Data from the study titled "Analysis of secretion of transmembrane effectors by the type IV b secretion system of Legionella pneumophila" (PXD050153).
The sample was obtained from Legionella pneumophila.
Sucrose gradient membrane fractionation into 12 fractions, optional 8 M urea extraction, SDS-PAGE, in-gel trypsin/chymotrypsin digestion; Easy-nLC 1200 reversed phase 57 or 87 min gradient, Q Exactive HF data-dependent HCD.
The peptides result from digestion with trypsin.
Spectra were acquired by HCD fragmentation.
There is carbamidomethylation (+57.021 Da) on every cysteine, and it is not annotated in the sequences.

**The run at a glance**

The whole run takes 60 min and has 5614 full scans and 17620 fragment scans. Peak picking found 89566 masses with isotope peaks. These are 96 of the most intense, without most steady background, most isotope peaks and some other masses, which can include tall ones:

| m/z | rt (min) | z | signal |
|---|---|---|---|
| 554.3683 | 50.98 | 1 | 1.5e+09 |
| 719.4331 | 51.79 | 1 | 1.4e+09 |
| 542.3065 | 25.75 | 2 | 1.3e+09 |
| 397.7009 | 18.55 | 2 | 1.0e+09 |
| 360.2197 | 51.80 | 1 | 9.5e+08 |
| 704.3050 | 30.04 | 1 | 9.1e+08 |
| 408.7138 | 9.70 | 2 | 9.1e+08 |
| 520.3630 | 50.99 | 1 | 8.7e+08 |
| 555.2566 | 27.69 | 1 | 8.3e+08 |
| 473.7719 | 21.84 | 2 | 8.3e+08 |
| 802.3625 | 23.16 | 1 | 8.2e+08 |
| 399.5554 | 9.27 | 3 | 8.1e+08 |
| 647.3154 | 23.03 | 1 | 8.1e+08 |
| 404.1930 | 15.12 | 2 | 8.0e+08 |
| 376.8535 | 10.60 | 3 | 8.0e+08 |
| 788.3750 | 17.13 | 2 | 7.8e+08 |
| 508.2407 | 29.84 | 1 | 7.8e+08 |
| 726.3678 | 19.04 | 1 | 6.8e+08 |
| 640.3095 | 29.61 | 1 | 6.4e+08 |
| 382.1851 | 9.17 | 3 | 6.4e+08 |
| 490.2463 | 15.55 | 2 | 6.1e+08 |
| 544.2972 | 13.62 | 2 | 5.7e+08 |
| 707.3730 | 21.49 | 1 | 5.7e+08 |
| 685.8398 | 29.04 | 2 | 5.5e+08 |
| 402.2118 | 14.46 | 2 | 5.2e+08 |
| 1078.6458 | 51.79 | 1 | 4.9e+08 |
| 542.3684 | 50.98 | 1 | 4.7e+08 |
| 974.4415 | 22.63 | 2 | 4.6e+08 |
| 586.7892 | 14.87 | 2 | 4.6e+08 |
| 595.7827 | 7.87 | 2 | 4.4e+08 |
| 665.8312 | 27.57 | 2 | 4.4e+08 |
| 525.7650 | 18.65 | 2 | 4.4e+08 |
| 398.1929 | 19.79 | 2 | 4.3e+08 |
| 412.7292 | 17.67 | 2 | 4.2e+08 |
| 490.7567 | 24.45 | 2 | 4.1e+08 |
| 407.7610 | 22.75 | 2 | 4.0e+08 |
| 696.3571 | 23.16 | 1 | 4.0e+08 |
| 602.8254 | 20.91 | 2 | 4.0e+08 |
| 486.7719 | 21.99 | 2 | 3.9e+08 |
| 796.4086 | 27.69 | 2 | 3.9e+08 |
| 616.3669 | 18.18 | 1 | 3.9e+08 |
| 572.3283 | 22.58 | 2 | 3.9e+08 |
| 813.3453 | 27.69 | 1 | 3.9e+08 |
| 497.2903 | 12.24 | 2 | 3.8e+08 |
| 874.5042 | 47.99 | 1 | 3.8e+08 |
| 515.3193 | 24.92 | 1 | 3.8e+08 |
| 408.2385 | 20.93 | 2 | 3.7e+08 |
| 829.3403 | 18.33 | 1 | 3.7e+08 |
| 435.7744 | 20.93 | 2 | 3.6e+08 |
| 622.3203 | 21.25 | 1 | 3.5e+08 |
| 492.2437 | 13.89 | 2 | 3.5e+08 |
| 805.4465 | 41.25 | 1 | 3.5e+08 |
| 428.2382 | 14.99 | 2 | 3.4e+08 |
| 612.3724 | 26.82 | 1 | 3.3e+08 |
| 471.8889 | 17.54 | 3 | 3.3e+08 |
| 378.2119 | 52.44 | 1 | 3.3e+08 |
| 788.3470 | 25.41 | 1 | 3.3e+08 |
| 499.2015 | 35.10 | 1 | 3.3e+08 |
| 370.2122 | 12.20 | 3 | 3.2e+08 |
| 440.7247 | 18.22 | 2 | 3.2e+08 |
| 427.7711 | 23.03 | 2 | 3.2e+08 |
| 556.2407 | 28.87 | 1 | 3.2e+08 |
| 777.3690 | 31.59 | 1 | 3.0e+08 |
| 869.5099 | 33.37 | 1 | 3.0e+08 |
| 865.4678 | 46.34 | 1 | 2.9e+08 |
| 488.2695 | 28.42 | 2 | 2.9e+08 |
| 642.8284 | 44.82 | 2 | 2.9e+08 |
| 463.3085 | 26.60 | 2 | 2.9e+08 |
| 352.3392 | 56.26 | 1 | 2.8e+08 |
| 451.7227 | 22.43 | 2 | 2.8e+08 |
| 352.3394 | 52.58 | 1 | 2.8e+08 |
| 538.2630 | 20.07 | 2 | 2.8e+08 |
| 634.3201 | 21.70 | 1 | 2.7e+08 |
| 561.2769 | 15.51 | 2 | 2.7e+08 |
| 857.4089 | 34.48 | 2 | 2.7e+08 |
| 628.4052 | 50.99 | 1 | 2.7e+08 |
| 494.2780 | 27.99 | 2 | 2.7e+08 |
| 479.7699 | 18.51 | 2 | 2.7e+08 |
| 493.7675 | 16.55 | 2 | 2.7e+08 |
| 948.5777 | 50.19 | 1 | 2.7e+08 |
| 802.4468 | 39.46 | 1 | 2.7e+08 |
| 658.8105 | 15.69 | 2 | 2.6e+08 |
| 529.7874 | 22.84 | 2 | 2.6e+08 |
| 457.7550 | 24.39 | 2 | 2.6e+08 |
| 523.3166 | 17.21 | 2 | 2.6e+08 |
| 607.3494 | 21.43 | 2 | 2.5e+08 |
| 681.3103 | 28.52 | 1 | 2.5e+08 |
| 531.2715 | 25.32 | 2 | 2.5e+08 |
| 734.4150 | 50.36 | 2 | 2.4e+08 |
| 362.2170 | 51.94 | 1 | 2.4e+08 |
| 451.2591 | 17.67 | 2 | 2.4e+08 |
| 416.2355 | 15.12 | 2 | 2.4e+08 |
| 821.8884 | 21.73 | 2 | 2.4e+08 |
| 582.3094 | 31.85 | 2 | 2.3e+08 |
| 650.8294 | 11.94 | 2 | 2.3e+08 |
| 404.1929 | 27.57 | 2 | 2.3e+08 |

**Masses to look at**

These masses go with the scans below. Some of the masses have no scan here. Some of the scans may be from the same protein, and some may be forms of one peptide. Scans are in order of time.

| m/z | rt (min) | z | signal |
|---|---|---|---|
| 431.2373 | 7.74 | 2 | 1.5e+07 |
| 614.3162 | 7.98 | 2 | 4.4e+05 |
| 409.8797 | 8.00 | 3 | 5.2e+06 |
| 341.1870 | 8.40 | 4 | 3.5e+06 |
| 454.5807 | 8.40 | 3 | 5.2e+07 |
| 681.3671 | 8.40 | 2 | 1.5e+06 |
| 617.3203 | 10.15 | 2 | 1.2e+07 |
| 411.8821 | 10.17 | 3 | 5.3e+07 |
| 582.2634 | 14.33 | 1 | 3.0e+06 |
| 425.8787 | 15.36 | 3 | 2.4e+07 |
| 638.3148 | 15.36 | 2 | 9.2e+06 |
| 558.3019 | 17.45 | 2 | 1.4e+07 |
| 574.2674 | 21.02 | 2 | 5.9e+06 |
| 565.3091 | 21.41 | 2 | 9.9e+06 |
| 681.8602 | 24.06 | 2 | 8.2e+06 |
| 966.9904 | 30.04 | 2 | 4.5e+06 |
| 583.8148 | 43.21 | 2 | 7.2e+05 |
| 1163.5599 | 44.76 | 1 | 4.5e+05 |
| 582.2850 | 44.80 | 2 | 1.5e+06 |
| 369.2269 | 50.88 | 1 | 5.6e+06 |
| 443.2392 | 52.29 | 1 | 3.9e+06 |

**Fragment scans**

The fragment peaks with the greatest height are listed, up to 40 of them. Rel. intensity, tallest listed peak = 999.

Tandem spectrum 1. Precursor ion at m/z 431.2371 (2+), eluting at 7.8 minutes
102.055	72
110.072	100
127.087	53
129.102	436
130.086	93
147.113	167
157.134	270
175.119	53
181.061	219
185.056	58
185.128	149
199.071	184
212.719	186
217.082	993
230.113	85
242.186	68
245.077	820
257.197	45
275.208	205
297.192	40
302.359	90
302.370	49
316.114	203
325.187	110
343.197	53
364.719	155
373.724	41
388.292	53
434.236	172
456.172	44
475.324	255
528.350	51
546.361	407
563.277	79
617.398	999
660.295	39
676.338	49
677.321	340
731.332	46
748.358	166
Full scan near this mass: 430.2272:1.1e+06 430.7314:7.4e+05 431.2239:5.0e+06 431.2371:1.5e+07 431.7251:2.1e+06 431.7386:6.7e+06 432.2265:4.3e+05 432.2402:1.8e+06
Interpreted peaks: y1 +K at 147.113, y2 +K at 275.208, y3 +I at 388.292, y4 +S at 475.324, y5 +A at 546.361, y6 +A at 617.398, y7++ +E at 373.724, b2 +DE at 245.077, b3 +A at 316.114, y1-H2O at 129.102, y1-NH3 at 130.086, y2-H2O at 257.197, y5-H2O at 528.350, y7-H2O++ at 364.719, b5-H2O at 456.172, a2 at 217.082, int AAS at 230.113, int IK at 242.186, int AASI at 343.197, immonium E at 102.055
Peptide call: DEAASIKK
Match probability: 0.99

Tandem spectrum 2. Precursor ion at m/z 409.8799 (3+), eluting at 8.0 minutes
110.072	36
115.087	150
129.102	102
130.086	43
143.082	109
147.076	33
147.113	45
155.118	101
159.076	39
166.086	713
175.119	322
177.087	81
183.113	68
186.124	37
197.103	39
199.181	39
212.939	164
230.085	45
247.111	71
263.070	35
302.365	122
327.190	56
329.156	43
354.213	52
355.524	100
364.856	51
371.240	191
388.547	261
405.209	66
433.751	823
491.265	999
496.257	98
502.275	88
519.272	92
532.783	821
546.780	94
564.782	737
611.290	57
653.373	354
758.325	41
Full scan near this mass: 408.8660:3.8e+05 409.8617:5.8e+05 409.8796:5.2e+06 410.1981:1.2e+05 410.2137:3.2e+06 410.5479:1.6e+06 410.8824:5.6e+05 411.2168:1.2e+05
Interpreted peaks: y1 +R at 175.119, y3 +PV at 371.240, y3++ at 186.124, y6 +PGQ at 653.373, y6++ at 327.190, y8++ +GR at 433.751, y9++ +D at 491.265, y10++ +M(+15.99) at 564.782, b2 +VM(+15.99) at 247.111, y3-NH3 at 354.213, y10-CH4SO++ at 532.783, b2-CH4SO at 183.113, p-CH4SO+++ at 388.547, int M(+15.99)D at 263.070, int DGR at 329.156
Peptide call: VM(+15.99)DGRPGQPVR
Match probability: 0.99

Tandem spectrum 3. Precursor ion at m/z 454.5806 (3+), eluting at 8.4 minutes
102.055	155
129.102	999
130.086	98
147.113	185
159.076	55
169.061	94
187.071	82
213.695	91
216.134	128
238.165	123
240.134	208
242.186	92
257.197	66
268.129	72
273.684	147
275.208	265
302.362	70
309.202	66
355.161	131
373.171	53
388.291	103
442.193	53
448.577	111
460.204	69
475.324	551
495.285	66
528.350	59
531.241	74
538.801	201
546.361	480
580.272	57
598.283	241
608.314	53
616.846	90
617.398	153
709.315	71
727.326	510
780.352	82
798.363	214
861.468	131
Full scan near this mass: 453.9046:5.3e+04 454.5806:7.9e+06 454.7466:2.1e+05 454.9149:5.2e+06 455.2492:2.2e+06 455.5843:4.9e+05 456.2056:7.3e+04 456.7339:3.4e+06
Against scan 1, the neutral mass is about 500.26 Da heavier. Shared peaks include that scan's y1, y2, y3, y4, y5 and y6.
Interpreted peaks: y1 +K at 147.113, y2 +K at 275.208, y3 +I at 388.291, y4 +S at 475.324, y4++ at 238.165, y5 +A at 546.361, y5++ at 273.684, y6 +A at 617.398, y6++ at 309.202, y8 +DE at 861.468, y9++ +K at 495.285, y10++ +S at 538.801, y12++ +GV at 616.846, b2 +EG at 187.071, b4 +VS at 373.171, b12++ at 608.314, y1-H2O at 129.102, y1-NH3 at 130.086, y2-H2O at 257.197, y5-H2O at 528.350, b2-H2O at 169.061, b3-H2O at 268.129, b4-H2O at 355.161, b6-H2O at 598.283, b7-H2O at 727.326, b8-H2O at 798.363, a1 at 102.055, a2 at 159.076, p-H2O+++ at 448.577, int SK at 216.134, int IK at 242.186, int SKDE at 460.204
Peptide call: EGVSKDEAASIKK
Match probability: 0.99

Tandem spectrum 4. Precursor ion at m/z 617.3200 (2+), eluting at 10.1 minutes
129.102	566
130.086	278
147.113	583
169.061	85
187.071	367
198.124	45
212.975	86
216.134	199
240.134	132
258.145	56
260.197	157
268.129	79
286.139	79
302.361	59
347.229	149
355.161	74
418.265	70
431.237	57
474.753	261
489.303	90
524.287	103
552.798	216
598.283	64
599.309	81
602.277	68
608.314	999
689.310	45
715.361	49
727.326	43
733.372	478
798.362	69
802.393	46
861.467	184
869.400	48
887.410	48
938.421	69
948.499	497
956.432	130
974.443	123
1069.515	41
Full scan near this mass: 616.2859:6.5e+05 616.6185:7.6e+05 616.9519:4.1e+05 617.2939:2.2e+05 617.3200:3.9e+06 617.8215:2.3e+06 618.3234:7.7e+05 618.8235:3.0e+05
Relative to scan 3, this peptide measures about 128.09 Da lighter. Shared peaks include scan 3's b2 and y1. Moved by the same mass: that scan's y3 to 260.197 (y2 here), y4 to 347.229 (y3 here), y5 to 418.265 (y4 here), y6 to 489.303 (y5 here), y8 to 733.372 (y7 here).
Interpreted peaks: y1 +K at 147.113, y2 +I at 260.197, y3 +S at 347.229, y4 +A at 418.265, y5 +A at 489.303, y7 +DE at 733.372, y8 +K at 861.467, y8++ at 431.237, y9 +S at 948.499, y9++ at 474.753, y10++ +V at 524.287, y11++ +G at 552.798, b2 +EG at 187.071, b3 +V at 286.139, b9 at 887.410, b10 +S at 974.443, y1-H2O at 129.102, y1-NH3 at 130.086, y7-H2O at 715.361, b2-H2O at 169.061, b3-H2O at 268.129, b4-H2O at 355.161, b6-H2O at 598.283, b7-H2O at 727.326, b8-H2O at 798.362, b9-H2O at 869.400, b10-H2O at 956.432, b11-H2O at 1069.515, a3 at 258.145, p-H2O++ at 608.314, int SK-H2O at 198.124, int SK at 216.134
Peptide call: EGVSKDEAASIK
Match probability: 0.99

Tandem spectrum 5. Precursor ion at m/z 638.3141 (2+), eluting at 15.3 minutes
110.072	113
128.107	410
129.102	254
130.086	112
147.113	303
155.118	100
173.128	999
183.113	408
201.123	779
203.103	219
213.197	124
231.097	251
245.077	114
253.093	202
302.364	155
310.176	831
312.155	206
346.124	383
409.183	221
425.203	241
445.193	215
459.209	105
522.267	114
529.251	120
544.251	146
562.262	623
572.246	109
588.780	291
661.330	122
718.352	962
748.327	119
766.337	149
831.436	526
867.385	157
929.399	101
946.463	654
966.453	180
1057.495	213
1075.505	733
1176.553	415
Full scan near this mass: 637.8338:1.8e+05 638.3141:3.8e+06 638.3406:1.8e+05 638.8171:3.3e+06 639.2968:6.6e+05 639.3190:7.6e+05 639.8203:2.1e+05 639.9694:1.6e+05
Interpreted peaks: y1 +K at 147.113, y2 +Y at 310.176, y3 +D at 425.203, y4 +H at 562.262, y5 +V at 661.330, y6 +G at 718.352, y7 +L at 831.436, y8 +D at 946.463, y9 +E at 1075.505, y10 +T at 1176.553, y10++ at 588.780, b2 +VT at 201.123, b4 +ED at 445.193, b9 at 966.453, y1-H2O at 129.102, y1-NH3 at 130.086, y4-H2O at 544.251, y9-H2O at 1057.495, y9-H2O++ at 529.251, b2-H2O at 183.113, b3-H2O at 312.155, a2 at 173.128, int TE-CO at 203.103, int TE at 231.097, int ED at 245.077, int HD at 253.093, int TED at 346.124, int GVHD at 409.183, int TEDL at 459.209, immonium H at 110.072
Peptide call: VTEDLGVHDYK
Match probability: 0.99

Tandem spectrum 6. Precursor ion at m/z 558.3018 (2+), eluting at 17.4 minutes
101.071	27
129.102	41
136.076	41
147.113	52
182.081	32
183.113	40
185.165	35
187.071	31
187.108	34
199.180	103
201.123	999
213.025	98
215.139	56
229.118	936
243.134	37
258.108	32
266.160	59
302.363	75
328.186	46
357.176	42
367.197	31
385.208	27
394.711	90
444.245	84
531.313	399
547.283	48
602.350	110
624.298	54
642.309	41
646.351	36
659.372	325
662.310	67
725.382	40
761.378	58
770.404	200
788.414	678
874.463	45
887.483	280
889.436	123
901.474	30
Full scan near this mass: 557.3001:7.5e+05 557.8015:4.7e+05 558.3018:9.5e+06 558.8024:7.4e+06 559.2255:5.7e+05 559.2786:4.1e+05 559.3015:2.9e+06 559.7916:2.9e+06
Interpreted peaks: y1 +K at 147.113, y5 at 531.313, y5++ at 266.160, y6 +A at 602.350, y7 +G at 659.372, y8 +E at 788.414, y8++ at 394.711, y9 +V at 887.483, y9++ at 444.245, b2 +DL at 229.118, b3 +V at 328.186, y1-H2O at 129.102, y8-H2O at 770.404, a2 at 201.123, int EG at 187.071, int EGA at 258.108, int VEGA at 357.176, int PSTV at 385.208
Peptide call: DLVEGAPSTVK
Match probability: 0.99
Probably mixed in: ELLVDQANSK (2+), giving b2 at 243.134, y5 at 547.283, y6 at 662.310, y7 at 761.378, y8 at 874.463

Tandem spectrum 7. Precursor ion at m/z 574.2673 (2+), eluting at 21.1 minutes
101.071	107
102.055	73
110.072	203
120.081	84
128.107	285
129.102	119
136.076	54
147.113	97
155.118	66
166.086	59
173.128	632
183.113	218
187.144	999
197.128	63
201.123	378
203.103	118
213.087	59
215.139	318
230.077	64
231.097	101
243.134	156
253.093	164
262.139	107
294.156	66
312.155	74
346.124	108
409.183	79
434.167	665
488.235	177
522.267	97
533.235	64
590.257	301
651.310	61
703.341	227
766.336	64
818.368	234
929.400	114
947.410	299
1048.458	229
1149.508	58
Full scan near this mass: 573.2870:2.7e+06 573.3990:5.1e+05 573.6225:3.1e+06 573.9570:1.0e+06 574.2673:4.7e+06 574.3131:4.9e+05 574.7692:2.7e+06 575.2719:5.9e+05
Relative to scan 5, this peptide measures about 128.09 Da lighter. The peaks in common include scan 5's b2. Shifted by that mass: that scan's y4 to 434.167 (y3 here), y5 to 533.235 (y4 here), y6 to 590.257 (y5 here), y7 to 703.341 (y6 here), y8 to 818.368 (y7 here).
Interpreted peaks: y3 +HDY at 434.167, y4 +V at 533.235, y5 +G at 590.257, y6 +L at 703.341, y7 +D at 818.368, y8 +E at 947.410, y9 +T at 1048.458, b2 +VT at 201.123, y8-H2O at 929.400, b2-H2O at 183.113, b3-H2O at 312.155, a2 at 173.128, int TE-CO at 203.103, int TE-H2O at 213.087, int TE at 231.097, int HD at 253.093, int GVH at 294.156, int TED at 346.124, int GVHD at 409.183, immonium E at 102.055, immonium H at 110.072, immonium Y at 136.076
Peptide call: VTEDLGVHDY
Match probability: 0.99

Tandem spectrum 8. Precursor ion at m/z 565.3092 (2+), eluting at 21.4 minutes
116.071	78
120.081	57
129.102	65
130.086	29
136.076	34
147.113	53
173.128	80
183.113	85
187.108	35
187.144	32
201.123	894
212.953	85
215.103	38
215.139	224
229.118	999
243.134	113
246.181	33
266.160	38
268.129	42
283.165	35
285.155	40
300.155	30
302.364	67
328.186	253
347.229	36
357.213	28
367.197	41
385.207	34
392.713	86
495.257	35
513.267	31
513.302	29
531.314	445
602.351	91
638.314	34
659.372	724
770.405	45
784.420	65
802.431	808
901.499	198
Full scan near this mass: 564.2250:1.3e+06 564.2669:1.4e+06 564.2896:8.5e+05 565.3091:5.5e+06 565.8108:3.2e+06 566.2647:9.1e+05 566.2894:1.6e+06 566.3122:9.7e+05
Compared with scan 6, this peptide measures about 14.01 Da heavier. Shared peaks include scan 6's b2, b3, y1, y5, y5++, y6 and y7. Shifted by that mass: that scan's y8 to 802.431, y9 to 901.499.
Interpreted peaks: y1 +K at 147.113, y2 +V at 246.181, y3 +T at 347.229, y5 +PS at 531.314, y5++ at 266.160, y6 +A at 602.351, y7 +G at 659.372, y8 +E(+14.02) at 802.431, y9 +V at 901.499, b2 +DL at 229.118, b3 +V at 328.186, y1-H2O at 129.102, y1-NH3 at 130.086, y5-H2O at 513.302, y8-H2O at 784.420, y8-H2O++ at 392.713, a2 at 201.123, int VE(+14.02)-CO at 215.139, int VE(+14.02) at 243.134, int VE(+14.02)G at 300.155, int PSTV at 385.207
Peptide call: DLVE(+14.02)GAPSTVK
Match probability: 0.90

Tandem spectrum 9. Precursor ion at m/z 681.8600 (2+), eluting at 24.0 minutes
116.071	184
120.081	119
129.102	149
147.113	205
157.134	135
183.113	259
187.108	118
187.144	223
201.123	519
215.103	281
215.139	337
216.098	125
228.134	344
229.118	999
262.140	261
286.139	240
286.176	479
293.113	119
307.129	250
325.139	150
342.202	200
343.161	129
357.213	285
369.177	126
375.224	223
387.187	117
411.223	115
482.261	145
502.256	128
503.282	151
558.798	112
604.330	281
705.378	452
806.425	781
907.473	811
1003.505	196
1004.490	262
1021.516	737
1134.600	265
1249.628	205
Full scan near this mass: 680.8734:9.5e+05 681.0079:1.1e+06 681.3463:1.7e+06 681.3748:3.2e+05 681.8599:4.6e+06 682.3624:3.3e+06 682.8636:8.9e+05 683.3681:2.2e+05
Interpreted peaks: y1 +K at 147.113, y2 +D at 262.140, y3 +L at 375.224, y4 +Q at 503.282, y5 +T at 604.330, y6 +T at 705.378, y7 +T at 806.425, y8 +T at 907.473, y9 +N at 1021.516, y10 +L at 1134.600, y11 +D at 1249.628, b2 +LD at 229.118, b3 +L at 342.202, y1-H2O at 129.102, y3-H2O at 357.213, y9-H2O at 1003.505, y9-NH3 at 1004.490, y9-H2O++ at 502.256, y10-H2O++ at 558.798, a2 at 201.123, int NT at 216.098, int LN at 228.134, int DLN at 343.161
Peptide call: LDLNTTTTQLDK
Match probability: 0.99

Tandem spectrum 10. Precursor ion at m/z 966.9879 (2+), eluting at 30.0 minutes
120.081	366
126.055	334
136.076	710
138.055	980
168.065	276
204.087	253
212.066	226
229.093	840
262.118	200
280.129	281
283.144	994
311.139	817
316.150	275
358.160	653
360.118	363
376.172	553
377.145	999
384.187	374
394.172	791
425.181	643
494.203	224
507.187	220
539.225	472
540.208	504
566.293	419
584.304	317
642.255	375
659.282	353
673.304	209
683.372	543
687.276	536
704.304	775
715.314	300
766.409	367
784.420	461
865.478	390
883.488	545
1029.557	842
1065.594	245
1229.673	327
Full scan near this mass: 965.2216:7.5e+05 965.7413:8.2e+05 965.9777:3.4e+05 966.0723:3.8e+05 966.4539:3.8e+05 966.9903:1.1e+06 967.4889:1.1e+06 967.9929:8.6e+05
Interpreted peaks: none
Peptide call: not identified

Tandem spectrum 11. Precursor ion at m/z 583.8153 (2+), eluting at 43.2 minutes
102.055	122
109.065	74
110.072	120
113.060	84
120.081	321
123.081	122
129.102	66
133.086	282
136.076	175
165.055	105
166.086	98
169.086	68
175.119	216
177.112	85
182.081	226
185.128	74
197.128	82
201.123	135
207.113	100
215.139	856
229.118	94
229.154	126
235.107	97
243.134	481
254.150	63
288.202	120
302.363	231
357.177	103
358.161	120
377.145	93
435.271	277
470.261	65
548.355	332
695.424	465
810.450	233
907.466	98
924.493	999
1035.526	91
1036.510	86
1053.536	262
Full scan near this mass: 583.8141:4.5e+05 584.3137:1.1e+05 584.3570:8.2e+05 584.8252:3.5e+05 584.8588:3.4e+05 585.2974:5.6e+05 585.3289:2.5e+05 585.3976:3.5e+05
Interpreted peaks: y1 +R at 175.119, y2 +L at 288.202, y3 +F at 435.271, y4 +L at 548.355, y5 +F at 695.424, y6 +D at 810.450, y7 +N at 924.493, y8 +E at 1053.536, b2 +LE at 243.134, b3 +N at 357.177, y7-NH3 at 907.466, y8-H2O at 1035.526, y8-NH3 at 1036.510, a2 at 215.139, int NDF at 377.145, immonium E at 102.055, immonium F at 120.081
Peptide call: LENDFLFLR
Match probability: 0.99

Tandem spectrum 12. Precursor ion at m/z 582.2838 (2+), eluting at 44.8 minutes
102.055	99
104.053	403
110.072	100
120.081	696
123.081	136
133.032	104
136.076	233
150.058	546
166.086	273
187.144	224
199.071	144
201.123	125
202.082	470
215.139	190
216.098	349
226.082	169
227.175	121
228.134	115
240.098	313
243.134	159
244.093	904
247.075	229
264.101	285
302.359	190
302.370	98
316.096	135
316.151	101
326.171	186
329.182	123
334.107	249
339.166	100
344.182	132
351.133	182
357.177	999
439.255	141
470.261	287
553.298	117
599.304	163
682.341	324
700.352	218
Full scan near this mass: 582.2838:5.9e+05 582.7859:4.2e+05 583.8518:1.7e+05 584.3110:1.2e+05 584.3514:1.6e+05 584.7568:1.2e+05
Interpreted peaks: y1 +M at 150.058, y2 +N at 264.101, y3 +S at 351.133, b2 +NE at 244.093, b3 +I at 357.177, b4 +L at 470.261, b5 +E at 599.304, b6 +T at 700.352, y2-NH3 at 247.075, y3-NH3 at 334.107, b2-H2O at 226.082, b3-H2O at 339.166, b6-H2O at 682.341, a2 at 216.098, a3 at 329.182, int TI-CO at 187.144, int IS at 201.123, int SN at 202.082, int TI at 215.139, int IL at 227.175, int EI at 243.134, int LET-H2O at 326.171, int LET at 344.182, immonium E at 102.055, immonium M at 104.053
Peptide call: NEILETISNM
Match probability: 0.99

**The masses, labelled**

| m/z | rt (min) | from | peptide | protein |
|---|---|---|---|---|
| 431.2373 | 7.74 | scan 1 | DEAASIKK | rplL |
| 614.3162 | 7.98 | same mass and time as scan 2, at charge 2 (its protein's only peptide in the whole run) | VM(+15.99)DGRPGQPVR | traV (rests on one peptide) |
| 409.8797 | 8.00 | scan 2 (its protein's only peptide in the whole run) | VM(+15.99)DGRPGQPVR | traV (rests on one peptide) |
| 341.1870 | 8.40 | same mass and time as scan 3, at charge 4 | EGVSKDEAASIKK | rplL |
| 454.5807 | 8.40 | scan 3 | EGVSKDEAASIKK | rplL |
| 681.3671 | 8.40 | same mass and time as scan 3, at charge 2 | EGVSKDEAASIKK | rplL |
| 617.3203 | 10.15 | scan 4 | EGVSKDEAASIK | rplL |
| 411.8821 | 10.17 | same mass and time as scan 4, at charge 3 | EGVSKDEAASIK | rplL |
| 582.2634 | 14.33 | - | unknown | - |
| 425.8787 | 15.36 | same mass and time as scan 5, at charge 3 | VTEDLGVHDYK | pgpA |
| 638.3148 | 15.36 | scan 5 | VTEDLGVHDYK | pgpA |
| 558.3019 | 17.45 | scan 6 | DLVEGAPSTVK | rplL |
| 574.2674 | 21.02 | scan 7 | VTEDLGVHDY | pgpA |
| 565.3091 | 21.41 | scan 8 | DLVE(+14.02)GAPSTVK | rplL |
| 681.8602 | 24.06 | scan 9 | LDLNTTTTQLDK | secB |
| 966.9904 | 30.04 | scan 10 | unknown | - |
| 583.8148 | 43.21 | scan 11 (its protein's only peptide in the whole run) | LENDFLFLR | Transmembrane protein (A0AAN5Q6R3) (rests on one peptide) |
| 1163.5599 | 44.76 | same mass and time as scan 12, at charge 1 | NEILETISNM | rplL |
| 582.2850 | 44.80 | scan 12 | NEILETISNM | rplL |
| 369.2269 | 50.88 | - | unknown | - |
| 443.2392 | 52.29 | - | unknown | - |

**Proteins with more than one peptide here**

- Scans 1, 3, 4, 6, 8 and 12: 5 peptides of Large ribosomal subunit protein bL12 (rplL, Q5ZYQ1). These scans cover residues 6-15 and 91-114 of its 126 residues.
- Scans 5 and 7: 2 peptides of Phosphatidylglycerophosphatase A (pgpA, A0A378K259). These scans cover residues 72-82 of its 160 residues.